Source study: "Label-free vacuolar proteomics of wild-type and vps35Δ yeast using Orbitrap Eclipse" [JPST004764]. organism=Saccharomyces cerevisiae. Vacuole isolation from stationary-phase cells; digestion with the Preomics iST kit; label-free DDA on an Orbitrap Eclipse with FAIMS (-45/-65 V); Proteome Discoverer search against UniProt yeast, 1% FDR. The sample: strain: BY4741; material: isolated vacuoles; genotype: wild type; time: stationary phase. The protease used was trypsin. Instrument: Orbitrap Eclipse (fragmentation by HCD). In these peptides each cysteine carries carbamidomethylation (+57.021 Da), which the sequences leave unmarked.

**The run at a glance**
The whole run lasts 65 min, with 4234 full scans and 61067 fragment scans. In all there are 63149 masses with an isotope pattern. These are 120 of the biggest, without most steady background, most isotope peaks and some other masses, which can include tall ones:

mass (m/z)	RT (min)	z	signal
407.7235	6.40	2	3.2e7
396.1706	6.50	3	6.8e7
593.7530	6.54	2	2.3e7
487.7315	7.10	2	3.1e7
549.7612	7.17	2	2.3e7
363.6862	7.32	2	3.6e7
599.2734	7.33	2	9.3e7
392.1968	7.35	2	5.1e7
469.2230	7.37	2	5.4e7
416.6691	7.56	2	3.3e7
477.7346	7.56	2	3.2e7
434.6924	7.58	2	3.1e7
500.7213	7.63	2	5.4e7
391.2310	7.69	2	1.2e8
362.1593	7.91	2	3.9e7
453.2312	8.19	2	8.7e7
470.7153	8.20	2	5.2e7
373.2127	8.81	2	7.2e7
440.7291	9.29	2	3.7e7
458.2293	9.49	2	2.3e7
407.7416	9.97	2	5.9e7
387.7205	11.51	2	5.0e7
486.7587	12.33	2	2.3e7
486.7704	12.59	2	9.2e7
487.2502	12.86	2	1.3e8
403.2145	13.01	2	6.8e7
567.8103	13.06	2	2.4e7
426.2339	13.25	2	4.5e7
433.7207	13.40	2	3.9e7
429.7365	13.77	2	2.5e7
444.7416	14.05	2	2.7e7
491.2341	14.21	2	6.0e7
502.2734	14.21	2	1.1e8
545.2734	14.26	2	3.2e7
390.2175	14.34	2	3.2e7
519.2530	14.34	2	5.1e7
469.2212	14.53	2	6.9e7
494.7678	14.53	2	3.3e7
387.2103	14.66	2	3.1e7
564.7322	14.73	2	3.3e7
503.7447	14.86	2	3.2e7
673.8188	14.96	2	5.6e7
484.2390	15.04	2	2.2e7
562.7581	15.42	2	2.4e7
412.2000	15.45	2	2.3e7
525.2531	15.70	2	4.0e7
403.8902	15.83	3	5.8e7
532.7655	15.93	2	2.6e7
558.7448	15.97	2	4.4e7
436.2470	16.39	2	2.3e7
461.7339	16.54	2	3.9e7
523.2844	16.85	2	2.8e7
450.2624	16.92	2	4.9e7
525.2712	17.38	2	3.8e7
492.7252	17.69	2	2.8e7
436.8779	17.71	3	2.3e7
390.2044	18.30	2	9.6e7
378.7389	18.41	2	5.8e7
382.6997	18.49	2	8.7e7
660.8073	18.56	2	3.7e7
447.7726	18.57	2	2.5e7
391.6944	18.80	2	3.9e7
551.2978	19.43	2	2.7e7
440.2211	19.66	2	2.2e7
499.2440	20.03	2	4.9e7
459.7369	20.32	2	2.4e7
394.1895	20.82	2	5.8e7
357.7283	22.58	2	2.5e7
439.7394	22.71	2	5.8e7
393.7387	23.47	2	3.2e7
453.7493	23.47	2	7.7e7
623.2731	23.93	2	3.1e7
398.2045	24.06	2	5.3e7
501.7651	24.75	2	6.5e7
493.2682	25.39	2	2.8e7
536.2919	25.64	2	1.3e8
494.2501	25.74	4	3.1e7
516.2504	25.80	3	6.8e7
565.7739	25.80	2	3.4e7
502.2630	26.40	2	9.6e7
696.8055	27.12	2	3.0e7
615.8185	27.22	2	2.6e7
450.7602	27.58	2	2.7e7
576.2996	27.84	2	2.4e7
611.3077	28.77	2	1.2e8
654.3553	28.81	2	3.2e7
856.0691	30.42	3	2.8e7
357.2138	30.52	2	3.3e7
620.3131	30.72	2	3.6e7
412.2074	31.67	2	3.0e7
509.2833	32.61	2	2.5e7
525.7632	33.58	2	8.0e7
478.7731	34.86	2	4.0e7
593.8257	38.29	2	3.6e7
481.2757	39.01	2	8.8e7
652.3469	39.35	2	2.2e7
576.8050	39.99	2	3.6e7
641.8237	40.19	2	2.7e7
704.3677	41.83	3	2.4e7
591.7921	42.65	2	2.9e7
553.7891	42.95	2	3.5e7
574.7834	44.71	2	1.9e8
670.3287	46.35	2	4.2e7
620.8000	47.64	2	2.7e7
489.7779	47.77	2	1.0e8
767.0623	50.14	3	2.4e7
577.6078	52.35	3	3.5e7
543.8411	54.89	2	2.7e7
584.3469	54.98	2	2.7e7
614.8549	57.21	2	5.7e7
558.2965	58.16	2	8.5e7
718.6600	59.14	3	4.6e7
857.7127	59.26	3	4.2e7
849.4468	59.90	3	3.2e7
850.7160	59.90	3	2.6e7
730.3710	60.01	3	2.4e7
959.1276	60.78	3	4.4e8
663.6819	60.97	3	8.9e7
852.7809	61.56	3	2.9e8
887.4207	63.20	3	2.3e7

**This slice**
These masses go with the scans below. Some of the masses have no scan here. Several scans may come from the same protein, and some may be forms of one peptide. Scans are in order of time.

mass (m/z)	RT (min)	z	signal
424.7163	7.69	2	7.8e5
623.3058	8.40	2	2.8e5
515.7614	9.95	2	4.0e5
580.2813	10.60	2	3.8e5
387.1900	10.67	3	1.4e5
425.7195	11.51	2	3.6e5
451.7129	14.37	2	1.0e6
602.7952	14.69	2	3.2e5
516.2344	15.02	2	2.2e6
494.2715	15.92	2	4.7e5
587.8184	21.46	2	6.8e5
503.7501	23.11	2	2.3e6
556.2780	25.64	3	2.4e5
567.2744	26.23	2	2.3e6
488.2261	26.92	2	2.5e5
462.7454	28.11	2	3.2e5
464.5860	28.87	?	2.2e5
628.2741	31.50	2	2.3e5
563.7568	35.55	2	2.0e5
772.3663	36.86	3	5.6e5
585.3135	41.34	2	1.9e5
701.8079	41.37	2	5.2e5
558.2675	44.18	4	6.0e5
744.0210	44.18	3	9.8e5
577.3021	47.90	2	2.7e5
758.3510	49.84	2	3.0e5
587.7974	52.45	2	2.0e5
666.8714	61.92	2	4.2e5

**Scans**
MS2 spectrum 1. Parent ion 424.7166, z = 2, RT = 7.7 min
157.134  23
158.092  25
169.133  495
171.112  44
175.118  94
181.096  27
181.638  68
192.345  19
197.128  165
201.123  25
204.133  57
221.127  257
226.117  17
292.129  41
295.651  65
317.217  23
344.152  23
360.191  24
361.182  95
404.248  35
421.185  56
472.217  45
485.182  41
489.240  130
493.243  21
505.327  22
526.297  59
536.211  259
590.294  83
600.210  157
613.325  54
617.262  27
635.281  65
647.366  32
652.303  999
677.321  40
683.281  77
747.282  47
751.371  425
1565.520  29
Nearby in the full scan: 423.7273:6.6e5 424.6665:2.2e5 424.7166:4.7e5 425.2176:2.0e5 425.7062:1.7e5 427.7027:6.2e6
Peak labels: 175.12 [y1 +R] | 361.18 [y3 +GE] | 489.24 [y4 +Q] | 652.30 [y5 +Y] | 751.37 [y6 +V] | 197.13 [b2 +PV] | 360.19 [b3 +Y] | 158.09 [y1-NH3] | 344.15 [y3-NH3] | 472.22 [y4-NH3] | 635.28 [y5-NH3] | 169.13 [a2] | 292.13 [internal-YQ]
Best candidate: PVYQGER
P(correct): 0.99
Protein: Ribosome-associated molecular chaperone SSB2 (SSB2, P40150) (or a close relative)

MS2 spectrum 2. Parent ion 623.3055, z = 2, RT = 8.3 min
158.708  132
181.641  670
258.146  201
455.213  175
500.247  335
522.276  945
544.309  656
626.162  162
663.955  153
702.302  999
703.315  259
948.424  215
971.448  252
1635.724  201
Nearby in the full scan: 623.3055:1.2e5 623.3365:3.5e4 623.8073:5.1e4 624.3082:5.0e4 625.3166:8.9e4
Peak labels: 544.31 [y5] | 522.28 [y9(2+)] | 702.30 [b6] | 971.45 [b9 +PAT] | 258.15 [y2-NH3] | 500.25 [internal-DLRD]
Best candidate: SDLRDDPATQK
P(correct): 0.90
Protein: GTP-binding protein RHO5 (RHO5, P53879)

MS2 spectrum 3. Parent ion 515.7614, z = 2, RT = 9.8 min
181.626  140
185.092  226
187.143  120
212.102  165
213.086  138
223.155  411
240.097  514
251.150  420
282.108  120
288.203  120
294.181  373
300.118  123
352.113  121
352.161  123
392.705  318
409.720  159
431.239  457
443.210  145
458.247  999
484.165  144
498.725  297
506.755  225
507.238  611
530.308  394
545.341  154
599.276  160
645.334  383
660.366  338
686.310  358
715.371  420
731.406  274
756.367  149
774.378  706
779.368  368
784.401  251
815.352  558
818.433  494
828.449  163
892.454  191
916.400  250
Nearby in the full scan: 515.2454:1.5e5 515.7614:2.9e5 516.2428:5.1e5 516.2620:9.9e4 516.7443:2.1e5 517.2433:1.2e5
Peak labels: 545.34 [y4] | 660.37 [y5 +D] | 731.41 [y6 +A] | 818.43 [y7 +S] | 409.72 [y7(2+)] | 458.25 [y8(2+) +P] | 213.09 [b2 +DP] | 300.12 [b3 +S] | 282.11 [b3-H2O] | 185.09 [a2] | 506.76 [prec-H2O(2+)]
Best candidate: DPSADELRK
P(correct): 0.99
Protein: Ribosome-associated molecular chaperone SSB2 (SSB2, P40150) (or a close relative)

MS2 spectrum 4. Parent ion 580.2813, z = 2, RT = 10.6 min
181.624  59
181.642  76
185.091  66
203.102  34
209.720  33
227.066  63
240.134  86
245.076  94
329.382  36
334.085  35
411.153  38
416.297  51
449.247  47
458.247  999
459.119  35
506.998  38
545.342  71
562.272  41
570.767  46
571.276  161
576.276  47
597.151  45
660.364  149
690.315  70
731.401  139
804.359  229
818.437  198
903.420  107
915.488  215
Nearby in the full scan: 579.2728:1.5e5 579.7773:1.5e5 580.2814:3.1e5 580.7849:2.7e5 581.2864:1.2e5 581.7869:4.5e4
Compared with scan 3, this peptide measures about 129.04 Da heavier. The peaks in common include scan 3's y4, y5, y6, y7 and y8(2+).
Peak labels: 416.30 [y3 +LRK] | 545.34 [y4 +E] | 660.36 [y5 +D] | 731.40 [y6 +A] | 818.44 [y7 +S] | 915.49 [y8 +P] | 458.25 [y8(2+)] | 245.08 [b2 +ED] | 449.25 [y8-H2O(2+)] | 227.07 [b2-H2O] | 411.15 [b4-H2O] | 571.28 [prec-H2O(2+)] | 185.09 [internal-PS]
Best candidate: EDPSADELRK
P(correct): 0.99
Protein: Ribosome-associated molecular chaperone SSB2 (SSB2, P40150) (or a close relative)

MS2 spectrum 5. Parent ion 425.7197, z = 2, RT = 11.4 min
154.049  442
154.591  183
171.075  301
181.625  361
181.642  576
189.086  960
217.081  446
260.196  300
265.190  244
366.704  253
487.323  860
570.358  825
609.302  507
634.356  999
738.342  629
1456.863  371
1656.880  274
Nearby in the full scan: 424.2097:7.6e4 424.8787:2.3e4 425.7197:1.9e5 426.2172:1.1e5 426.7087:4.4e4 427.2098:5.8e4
Peak labels: 260.20 [y2 +IK] | 487.32 [y5 +GGL] | 634.36 [y6 +M[Oxidation]] | 217.08 [b2 +SE] | 570.36 [y6-CH4SO] | 189.09 [a2]
Best candidate: SEM[Oxidation]GGLIK
P(correct): 0.90
Protein: S-(hydroxymethyl)glutathione dehydrogenase (SFA1, P32771)

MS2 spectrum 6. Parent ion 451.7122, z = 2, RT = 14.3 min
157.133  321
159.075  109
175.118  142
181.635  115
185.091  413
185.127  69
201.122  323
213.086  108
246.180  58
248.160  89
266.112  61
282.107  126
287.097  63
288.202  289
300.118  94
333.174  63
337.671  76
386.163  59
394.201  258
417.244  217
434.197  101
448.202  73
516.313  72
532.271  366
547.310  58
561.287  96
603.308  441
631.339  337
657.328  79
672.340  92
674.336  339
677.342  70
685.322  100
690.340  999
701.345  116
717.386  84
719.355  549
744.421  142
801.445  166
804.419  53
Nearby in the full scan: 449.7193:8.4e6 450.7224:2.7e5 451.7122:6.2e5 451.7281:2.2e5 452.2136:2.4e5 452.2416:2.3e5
Relative to scan 3, the neutral mass is about 128.10 Da lighter. Recurring here: scan 3's b2 and b3. Shifted by that mass, divided by the ion's charge: scan 3's y4 to 417.24 (y3 here), y5 to 532.27 (y4 here), y6 to 603.31 (y5 here), y7 to 690.34 (y6 here), y8(2+) to 394.20 (y7(2+) here).
Peak labels: 175.12 [y1 +R] | 288.20 [y2 +L] | 417.24 [y3 +E] | 532.27 [y4 +D] | 603.31 [y5 +A] | 690.34 [y6 +S] | 394.20 [y7(2+) +P] | 213.09 [b2 +DP] | 300.12 [b3 +S] | 282.11 [b3-H2O] | 185.09 [a2] | 159.08 [internal-SA]
Best candidate: DPSADELR
P(correct): 0.99
Protein: Ribosome-associated molecular chaperone SSB2 (SSB2, P40150) (or a close relative)

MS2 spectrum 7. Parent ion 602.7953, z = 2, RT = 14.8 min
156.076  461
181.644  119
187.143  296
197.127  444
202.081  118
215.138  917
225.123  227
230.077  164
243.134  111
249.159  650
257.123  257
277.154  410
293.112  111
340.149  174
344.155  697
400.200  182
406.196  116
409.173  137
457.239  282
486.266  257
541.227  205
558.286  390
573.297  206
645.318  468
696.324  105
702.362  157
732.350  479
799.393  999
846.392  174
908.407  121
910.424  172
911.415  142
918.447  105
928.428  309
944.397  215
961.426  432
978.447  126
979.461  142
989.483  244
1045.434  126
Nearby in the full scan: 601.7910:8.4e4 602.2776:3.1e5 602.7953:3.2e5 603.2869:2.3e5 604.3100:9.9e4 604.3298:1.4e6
Peak labels: 486.27 [y4] | 573.30 [y5 +S] | 799.39 [y7 +PE] | 400.20 [y7(2+)] | 928.43 [y8 +E] | 277.15 [b2 +IY] | 406.20 [b3 +E] | 910.42 [y8-H2O] | 911.42 [y8-NH3] | 249.16 [a2]
Best candidate: IYEPESPNQK
P(correct): 0.75
Protein: GTP-binding protein RHO5 (RHO5, P53879), if the peptide is right

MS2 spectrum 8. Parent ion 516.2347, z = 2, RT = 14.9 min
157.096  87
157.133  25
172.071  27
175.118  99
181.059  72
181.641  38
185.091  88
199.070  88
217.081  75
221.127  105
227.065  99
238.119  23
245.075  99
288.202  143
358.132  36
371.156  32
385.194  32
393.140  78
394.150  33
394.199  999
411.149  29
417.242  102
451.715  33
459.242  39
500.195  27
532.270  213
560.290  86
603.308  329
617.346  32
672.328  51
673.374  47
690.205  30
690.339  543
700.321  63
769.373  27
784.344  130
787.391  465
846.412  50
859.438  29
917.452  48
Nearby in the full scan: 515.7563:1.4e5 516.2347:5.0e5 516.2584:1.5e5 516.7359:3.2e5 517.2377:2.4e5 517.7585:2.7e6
Compared with scan 4, this peptide measures about 128.09 Da lighter. Recurring here: that scan's b2. Moved by the same mass: that scan's y3 to 288.20 (y2 here), y4 to 417.24 (y3 here), y5 to 532.27 (y4 here), y6 to 603.31 (y5 here), y7 to 690.34 (y6 here).
Peak labels: 175.12 [y1 +R] | 288.20 [y2 +L] | 417.24 [y3 +E] | 532.27 [y4 +D] | 603.31 [y5 +A] | 690.34 [y6 +S] | 787.39 [y7 +P] | 394.20 [y7(2+)] | 451.72 [y8(2+) +D] | 245.08 [b2 +ED] | 500.20 [b5 +PSA] | 672.33 [y6-H2O] | 769.37 [y7-H2O] | 385.19 [y7-H2O(2+)] | 227.07 [b2-H2O] | 411.15 [b4-H2O] | 217.08 [a2] | 157.10 [internal-PS-CO] | 185.09 [internal-PS] | 371.16 [internal-DPSA]
Best candidate: EDPSADELR
P(correct): 0.99
Protein: Ribosome-associated molecular chaperone SSB2 (SSB2, P40150) (or a close relative)

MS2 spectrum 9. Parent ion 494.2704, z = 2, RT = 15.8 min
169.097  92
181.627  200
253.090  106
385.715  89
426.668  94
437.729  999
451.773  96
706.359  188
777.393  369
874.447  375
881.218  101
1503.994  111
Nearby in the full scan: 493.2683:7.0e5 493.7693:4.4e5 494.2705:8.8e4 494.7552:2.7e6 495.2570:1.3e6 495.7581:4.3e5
Peak labels: 706.36 [y6] | 777.39 [y7 +A] | 874.45 [y8 +P] | 437.73 [y8(2+)] | 169.10 [internal-PA]
Best candidate: IPAEETSLK
P(correct): 0.90
Protein: Vacuolar protein sorting-associated protein 3 (VPS3, P23643)

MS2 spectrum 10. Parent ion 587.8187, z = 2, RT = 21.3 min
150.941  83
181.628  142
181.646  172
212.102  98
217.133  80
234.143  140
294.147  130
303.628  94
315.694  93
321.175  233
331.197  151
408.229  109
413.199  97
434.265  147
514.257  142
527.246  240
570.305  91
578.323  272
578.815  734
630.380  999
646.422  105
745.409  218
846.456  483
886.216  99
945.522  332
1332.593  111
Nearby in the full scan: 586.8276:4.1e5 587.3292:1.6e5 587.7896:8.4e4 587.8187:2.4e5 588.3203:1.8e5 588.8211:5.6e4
Peak labels: 234.14 [y2 +SK] | 321.18 [y3 +S] | 434.27 [y4 +L] | 630.38 [y6 +PV] | 315.69 [y6(2+)] | 745.41 [y7 +D] | 846.46 [y8 +T] | 945.52 [y9 +V] | 212.10 [b2-H2O] | 413.20 [b4-NH3] | 527.25 [b5-H2O] | 578.82 [prec-H2O(2+)]
Best candidate: QTVTDPVLSSK
P(correct): 0.99
Protein: Ribosome-associated molecular chaperone SSB2 (SSB2, P40150) (or a close relative)

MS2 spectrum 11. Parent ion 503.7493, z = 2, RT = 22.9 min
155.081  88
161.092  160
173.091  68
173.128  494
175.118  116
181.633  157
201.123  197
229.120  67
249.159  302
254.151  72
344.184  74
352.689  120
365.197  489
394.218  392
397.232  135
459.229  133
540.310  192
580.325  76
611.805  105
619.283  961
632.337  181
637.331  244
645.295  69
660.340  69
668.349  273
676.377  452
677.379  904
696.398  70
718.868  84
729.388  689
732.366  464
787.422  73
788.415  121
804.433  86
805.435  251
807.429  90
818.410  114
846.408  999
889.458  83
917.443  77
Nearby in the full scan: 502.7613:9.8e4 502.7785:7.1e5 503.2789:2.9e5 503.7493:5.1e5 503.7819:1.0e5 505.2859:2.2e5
Peak labels: 161.09 [y2 +AA] | 619.28 [b5] | 732.37 [b6 +L] | 846.41 [b7 +N] | 917.44 [b8 +A] | 459.23 [b8(2+)] | 818.41 [a7]
Best candidate: ARFEDLNAA
P(correct): 0.95
Protein: Ribosome-associated molecular chaperone SSB2 (SSB2, P40150) (or a close relative)

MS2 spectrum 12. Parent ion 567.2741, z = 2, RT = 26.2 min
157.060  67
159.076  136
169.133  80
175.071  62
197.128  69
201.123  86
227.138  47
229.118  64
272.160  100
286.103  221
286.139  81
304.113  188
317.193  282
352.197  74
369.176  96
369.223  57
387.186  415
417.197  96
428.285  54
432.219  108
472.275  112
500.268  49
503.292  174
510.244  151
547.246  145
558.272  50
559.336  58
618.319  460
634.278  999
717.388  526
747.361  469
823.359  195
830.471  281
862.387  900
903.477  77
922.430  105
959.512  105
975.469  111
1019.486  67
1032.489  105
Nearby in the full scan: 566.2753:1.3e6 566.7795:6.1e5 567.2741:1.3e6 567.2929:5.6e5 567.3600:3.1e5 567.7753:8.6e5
Peak labels: 317.19 [y3 +ARA] | 432.22 [y4 +D] | 547.25 [y5 +D] | 634.28 [y6 +S] | 747.36 [y7 +I] | 862.39 [y8 +D] | 975.47 [y9 +L] | 1032.49 [y10 +G] | 159.08 [b2 +TG] | 272.16 [b3 +L] | 387.19 [b4 +D] | 500.27 [b5 +I] | 369.18 [b4-H2O] | 472.28 [a5] | 558.27 [prec-H2O(2+)] | 201.12 [internal-IS] | 229.12 [internal-LD] | 286.14 [internal-GLD]
Best candidate: TGLDISDDARA
P(correct): 0.99
Protein: Ribosome-associated molecular chaperone SSB2 (SSB2, P40150) (or a close relative)

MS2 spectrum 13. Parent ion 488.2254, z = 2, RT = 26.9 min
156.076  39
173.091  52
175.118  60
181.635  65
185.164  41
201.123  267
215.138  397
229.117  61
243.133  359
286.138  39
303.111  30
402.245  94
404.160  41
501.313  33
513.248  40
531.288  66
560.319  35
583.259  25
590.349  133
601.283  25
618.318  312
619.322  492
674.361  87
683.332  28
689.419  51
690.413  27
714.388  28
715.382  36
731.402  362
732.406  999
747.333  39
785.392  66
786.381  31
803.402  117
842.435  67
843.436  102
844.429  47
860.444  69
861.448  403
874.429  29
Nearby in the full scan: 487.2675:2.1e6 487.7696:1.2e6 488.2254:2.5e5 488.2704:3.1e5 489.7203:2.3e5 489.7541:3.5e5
Peak labels: 156.08 [y1 +H] | 303.11 [y2 +M[Oxidation]] | 404.16 [y3 +T] | 747.33 [y6 +ETL] | 229.12 [b2 +DL] | 683.33 [y6-CH4SO] | 201.12 [a2]
Best candidate: DLETLTM[Oxidation]H
P(correct): 0.30
Protein: Large ribosomal subunit protein eL32 (RPL32, P38061), if the peptide is right

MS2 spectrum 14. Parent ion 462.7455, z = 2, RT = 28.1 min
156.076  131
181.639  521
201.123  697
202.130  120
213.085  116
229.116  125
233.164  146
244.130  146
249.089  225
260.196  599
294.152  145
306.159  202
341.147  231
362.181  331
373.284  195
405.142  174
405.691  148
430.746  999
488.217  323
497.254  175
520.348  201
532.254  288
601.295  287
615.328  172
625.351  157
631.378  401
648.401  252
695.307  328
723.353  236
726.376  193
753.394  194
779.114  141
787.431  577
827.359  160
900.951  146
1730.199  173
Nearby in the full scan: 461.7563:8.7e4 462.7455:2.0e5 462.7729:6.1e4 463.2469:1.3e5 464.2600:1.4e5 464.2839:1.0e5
Peak labels: 260.20 [y2 +LK] | 373.28 [y3 +L] | 520.35 [y4 +F] | 648.40 [y5 +Q] | 405.14 [b3 +M[Oxidation]EQ] | 631.38 [y5-NH3] | 213.09 [b2-CH4SO] | 341.15 [b3-CH4SO] | 601.30 [b5-CH4SO] | 249.09 [a2] | 430.75 [prec-CH4SO(2+)]
Best candidate: M[Oxidation]EQFLLK
P(correct): 0.98
Protein: Phosphoribosylaminoimidazole carboxylase (ADE2, P21264)

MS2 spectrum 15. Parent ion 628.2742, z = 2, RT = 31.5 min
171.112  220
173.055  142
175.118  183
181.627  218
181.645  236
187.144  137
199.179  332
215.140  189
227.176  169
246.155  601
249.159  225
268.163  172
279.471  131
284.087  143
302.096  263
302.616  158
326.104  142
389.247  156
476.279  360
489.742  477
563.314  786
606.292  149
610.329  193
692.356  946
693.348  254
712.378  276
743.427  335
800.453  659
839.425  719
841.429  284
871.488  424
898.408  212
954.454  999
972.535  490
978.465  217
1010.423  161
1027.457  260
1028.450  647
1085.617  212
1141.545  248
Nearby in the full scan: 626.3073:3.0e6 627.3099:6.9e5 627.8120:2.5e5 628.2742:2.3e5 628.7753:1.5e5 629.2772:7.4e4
Peak labels: 175.12 [y1 +R] | 389.25 [y3 +LT] | 476.28 [y4 +S] | 563.31 [y5 +S] | 692.36 [y6 +E] | 839.43 [y7 +F] | 954.45 [y8 +D] | 173.06 [b2 +DG] | 302.10 [b3 +E] | 284.09 [b3-H2O]
Best candidate: DGEDFESSLTR
P(correct): 0.99
Protein: Ribosome-associated molecular chaperone SSB2 (SSB2, P40150) (or a close relative)

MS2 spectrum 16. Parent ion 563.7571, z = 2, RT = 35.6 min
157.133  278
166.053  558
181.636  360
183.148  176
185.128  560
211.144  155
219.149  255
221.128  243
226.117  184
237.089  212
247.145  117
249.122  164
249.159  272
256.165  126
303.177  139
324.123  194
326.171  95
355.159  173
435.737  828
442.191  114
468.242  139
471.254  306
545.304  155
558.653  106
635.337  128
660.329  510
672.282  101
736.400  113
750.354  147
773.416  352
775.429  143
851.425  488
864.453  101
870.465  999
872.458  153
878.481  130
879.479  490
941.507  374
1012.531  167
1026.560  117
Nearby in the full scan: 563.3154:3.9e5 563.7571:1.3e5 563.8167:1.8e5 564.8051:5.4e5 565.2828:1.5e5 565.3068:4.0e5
Peak labels: 166.05 [y1 +M[Oxidation]] | 237.09 [y2 +A] | 324.12 [y3 +S] | 249.12 [b2 +TF] | 221.13 [a2]
Best candidate: TFSPQEISAM[Oxidation]
P(correct): 0.60
Protein: Ribosome-associated molecular chaperone SSB2 (SSB2, P40150) (or a close relative), if the peptide is right

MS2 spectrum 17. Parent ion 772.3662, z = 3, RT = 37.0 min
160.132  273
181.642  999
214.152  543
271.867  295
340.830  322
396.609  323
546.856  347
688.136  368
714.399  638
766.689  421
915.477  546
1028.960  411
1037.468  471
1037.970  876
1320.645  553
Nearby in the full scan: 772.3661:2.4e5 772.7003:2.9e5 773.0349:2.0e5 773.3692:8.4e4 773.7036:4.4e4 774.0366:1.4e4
Peak labels: 714.40 [y6] | 915.48 [y8 +SN] | 1320.65 [y12] | 1037.47 [y19(2+)] | 1028.96 [y19-NH3(2+)] | 214.15 [a2] | 766.69 [prec-NH3(3+)] | 1037.97 [y19(2+) M+1]
Best candidate: QISNSNDHVNGSFSNPLDIEK
P(correct): 0.60
Protein: Phosphoribosylaminoimidazole carboxylase (ADE2, P21264), if the peptide is right

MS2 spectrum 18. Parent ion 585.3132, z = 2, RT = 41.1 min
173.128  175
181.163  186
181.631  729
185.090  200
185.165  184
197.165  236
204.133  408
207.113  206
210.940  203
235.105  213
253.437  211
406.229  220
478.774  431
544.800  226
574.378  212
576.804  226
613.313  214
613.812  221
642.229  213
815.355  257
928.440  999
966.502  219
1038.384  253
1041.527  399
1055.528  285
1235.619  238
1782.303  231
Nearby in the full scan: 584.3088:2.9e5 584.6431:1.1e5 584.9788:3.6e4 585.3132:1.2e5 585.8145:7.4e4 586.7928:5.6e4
Peak labels: 204.13 [y2 +GK] | 815.36 [y7] | 928.44 [y8 +L] | 1041.53 [y9 +L] | 966.50 [b8] | 576.80 [prec-NH3(2+)]
Best candidate: KLLSDFFDGK
P(correct): 0.90
Protein: Ribosome-associated molecular chaperone SSB2 (SSB2, P40150) (or a close relative)

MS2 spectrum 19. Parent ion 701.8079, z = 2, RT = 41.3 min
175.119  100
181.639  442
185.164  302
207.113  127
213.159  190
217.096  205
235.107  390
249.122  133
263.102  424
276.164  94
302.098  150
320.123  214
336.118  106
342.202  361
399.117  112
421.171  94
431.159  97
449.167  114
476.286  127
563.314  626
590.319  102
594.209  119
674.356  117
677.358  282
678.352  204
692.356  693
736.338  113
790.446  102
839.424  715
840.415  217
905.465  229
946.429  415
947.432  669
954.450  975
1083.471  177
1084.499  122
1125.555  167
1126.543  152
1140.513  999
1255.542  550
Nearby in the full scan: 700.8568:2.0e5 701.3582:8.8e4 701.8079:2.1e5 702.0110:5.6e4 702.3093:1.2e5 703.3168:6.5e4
Against scan 15, this peptide measures about 147.07 Da heavier. Recurring here: scan 15's y1, y4, y5, y6, y7 and y8. Shifted by that mass: scan 15's b2 to 320.12 (b3 here), b3 to 449.17 (b4 here).
Peak labels: 175.12 [y1 +R] | 276.16 [y2 +T] | 476.29 [y4 +SL] | 563.31 [y5 +S] | 692.36 [y6 +E] | 839.42 [y7 +F] | 954.45 [y8 +D] | 1140.51 [y10 +GE] | 1255.54 [y11 +D] | 263.10 [b2 +FD] | 320.12 [b3 +G] | 449.17 [b4 +E] | 431.16 [b4-H2O] | 235.11 [a2] | 421.17 [a4] | 302.10 [internal-DGE]
Best candidate: FDGEDFESSLTR
P(correct): 0.99
Protein: Ribosome-associated molecular chaperone SSB2 (SSB2, P40150) (or a close relative)

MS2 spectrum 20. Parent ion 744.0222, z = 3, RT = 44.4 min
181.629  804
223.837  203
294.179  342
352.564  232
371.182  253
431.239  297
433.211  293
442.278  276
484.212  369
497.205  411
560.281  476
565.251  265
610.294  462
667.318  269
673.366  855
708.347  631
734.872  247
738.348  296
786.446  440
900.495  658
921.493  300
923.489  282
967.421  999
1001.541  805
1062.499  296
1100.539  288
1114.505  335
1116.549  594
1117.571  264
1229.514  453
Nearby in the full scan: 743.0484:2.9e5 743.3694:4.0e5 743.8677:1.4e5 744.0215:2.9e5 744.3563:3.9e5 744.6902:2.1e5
Peak labels: 294.18 [y2 +FK] | 431.24 [y3 +H] | 560.28 [y4 +E] | 673.37 [y5 +L] | 786.45 [y6 +L] | 900.50 [y7 +N] | 1001.54 [y8 +T] | 1116.55 [y9 +D] | 497.21 [b5] | 610.29 [b6 +L] | 667.32 [b7 +G] | 967.42 [b10 +GQD] | 484.21 [b10(2+)] | 1114.51 [b11 +F] | 1229.51 [b12 +D] | 738.35 [prec-NH3(3+)]
Best candidate: SGNTHLGGQDFDTNLLEHFK
P(correct): 0.99
Protein: Ribosome-associated molecular chaperone SSB2 (SSB2, P40150) (or a close relative)

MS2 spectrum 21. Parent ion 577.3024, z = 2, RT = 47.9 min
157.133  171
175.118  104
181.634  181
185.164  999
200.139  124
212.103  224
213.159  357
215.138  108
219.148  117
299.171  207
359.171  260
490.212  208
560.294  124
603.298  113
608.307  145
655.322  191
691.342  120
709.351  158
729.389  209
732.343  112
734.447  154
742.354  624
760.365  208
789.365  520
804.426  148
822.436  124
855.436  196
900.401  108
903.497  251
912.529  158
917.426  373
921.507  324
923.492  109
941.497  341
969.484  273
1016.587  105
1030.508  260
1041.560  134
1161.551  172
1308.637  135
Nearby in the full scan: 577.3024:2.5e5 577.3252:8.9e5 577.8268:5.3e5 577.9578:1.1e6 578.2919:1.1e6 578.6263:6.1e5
Peak labels: 175.12 [y1 +R] | 655.32 [y5] | 742.35 [y6 +S] | 855.44 [y7 +I] | 969.48 [y8 +N] | 299.17 [b3 +ALN] | 157.13 [a2]
Best candidate: ALNISGEFFR
P(correct): 0.99
Protein: Large ribosomal subunit protein uL13B (RPL16B, P26785)

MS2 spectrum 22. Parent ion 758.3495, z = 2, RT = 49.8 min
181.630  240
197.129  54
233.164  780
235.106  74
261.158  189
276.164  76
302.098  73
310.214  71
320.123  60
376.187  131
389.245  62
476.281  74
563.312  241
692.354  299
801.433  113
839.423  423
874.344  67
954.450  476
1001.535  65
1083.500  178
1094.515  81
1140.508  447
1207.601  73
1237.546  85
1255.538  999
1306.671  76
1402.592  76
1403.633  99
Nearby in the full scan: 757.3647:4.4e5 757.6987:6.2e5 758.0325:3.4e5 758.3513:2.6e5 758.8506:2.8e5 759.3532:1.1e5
Against scan 19, this peptide measures about 113.08 Da heavier. Shared peaks include scan 19's y2, y4, y5, y6, y7, y8, y10 and y11. Shifted by that mass: that scan's b2 to 376.19 (b3 here).
Peak labels: 276.16 [y2 +TR] | 389.25 [y3 +L] | 476.28 [y4 +S] | 563.31 [y5 +S] | 692.35 [y6 +E] | 839.42 [y7 +F] | 954.45 [y8 +D] | 1083.50 [y9 +E] | 1140.51 [y10 +G] | 1255.54 [y11 +D] | 1402.59 [y12 +F] | 261.16 [b2 +LF] | 376.19 [b3 +D] | 233.16 [a2] | 302.10 [internal-DGE] | 320.12 [internal-FDG]
Best candidate: LFDGEDFESSLTR
P(correct): 0.99
Protein: Ribosome-associated molecular chaperone SSB2 (SSB2, P40150) (or a close relative)

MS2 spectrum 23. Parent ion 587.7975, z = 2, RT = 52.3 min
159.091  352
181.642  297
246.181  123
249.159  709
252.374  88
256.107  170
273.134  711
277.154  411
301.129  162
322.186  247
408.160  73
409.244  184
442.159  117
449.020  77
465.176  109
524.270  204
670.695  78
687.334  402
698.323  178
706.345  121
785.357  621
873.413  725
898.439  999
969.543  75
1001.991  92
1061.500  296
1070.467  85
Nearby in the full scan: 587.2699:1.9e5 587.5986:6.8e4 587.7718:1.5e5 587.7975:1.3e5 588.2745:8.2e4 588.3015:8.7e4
Peak labels: 322.19 [y2 +FR] | 698.32 [y5 +FND] | 785.36 [y6 +S] | 898.44 [y7 +L] | 1061.50 [y8 +Y] | 277.15 [b2 +IY] | 249.16 [a2]
Best candidate: IYLSFNDFR
P(correct): 0.99
Protein: Vacuolar protein sorting-associated protein 3 (VPS3, P23643)

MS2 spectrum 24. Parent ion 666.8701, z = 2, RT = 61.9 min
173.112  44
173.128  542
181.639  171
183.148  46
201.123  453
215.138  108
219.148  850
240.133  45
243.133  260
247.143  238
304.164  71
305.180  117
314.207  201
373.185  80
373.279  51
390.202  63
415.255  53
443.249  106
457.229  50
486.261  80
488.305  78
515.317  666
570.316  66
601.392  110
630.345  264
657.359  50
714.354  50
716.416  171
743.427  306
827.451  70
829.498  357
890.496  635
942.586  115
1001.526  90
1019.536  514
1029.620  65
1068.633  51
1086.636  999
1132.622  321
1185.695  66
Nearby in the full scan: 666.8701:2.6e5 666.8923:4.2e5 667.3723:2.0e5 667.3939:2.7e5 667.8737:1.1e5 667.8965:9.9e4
Peak labels: 305.18 [y3 +ASK] | 515.32 [y5 +PI] | 630.35 [y6 +D] | 743.43 [y7 +L] | 890.50 [y8 +F] | 1019.54 [y9 +E] | 1132.62 [y10 +L] | 201.12 [b2 +SL] | 314.21 [b3 +L] | 443.25 [b4 +E] | 1001.53 [y9-H2O] | 173.13 [a2] | 415.26 [a4] | 215.14 [internal-LE-CO] | 243.13 [internal-LE] | 390.20 [internal-LEF]
Best candidate: SLLEFLDPIASK
P(correct): 0.99
Protein: Glycerophosphocholine acyltransferase 1 (GPC1, P48236)

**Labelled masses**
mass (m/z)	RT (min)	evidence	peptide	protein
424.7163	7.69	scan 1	PVYQGER	SSB2 (or a close relative)
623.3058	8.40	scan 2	SDLRDDPATQK	RHO5
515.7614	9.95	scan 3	DPSADELRK	SSB2 (or a close relative)
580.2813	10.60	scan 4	EDPSADELRK	SSB2 (or a close relative)
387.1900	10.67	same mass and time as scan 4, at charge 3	EDPSADELRK	SSB2 (or a close relative)
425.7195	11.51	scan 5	SEM[Oxidation]GGLIK	SFA1
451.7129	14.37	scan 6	DPSADELR	SSB2 (or a close relative)
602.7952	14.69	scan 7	IYEPESPNQK (uncertain)	RHO5, if the peptide is right
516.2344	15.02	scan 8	EDPSADELR	SSB2 (or a close relative)
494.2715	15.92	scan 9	IPAEETSLK	VPS3
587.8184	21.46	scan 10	QTVTDPVLSSK	SSB2 (or a close relative)
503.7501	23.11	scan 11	ARFEDLNAA	SSB2 (or a close relative)
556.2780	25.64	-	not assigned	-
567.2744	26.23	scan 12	TGLDISDDARA	SSB2 (or a close relative)
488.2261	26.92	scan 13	DLETLTM[Oxidation]H (only a guess)	RPL32, if the peptide is right
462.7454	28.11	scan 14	M[Oxidation]EQFLLK	ADE2
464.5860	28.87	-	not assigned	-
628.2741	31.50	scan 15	DGEDFESSLTR	SSB2 (or a close relative)
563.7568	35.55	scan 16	TFSPQEISAM[Oxidation] (uncertain)	SSB2 (or a close relative), if the peptide is right
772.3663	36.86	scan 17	QISNSNDHVNGSFSNPLDIEK (uncertain)	ADE2, if the peptide is right
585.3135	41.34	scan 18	KLLSDFFDGK	SSB2 (or a close relative)
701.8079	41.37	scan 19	FDGEDFESSLTR	SSB2 (or a close relative)
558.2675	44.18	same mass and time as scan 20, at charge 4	SGNTHLGGQDFDTNLLEHFK	SSB2 (or a close relative)
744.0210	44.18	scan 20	SGNTHLGGQDFDTNLLEHFK	SSB2 (or a close relative)
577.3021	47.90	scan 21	ALNISGEFFR	RPL16B
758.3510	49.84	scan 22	LFDGEDFESSLTR	SSB2 (or a close relative)
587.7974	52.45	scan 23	IYLSFNDFR	VPS3
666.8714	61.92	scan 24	SLLEFLDPIASK	GPC1

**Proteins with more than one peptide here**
- Scans 1, 3, 4, 6, 8, 10, 11, 12, 15, 18, 19, 20 and 22: 13 peptides of Ribosome-associated molecular chaperone SSB2 (SSB2, P40150). These scans cover residues 226-245, 252-262, 290-311, 351-360, 445-451, 555-565 and 588-597 of its 613 residues. Each could also come from a close relative. Scan 16 may belong here too.
- Scans 9 and 23: 2 peptides of Vacuolar protein sorting-associated protein 3 (VPS3, P23643). These scans cover residues 756-764 and 896-904 of its 1011 residues.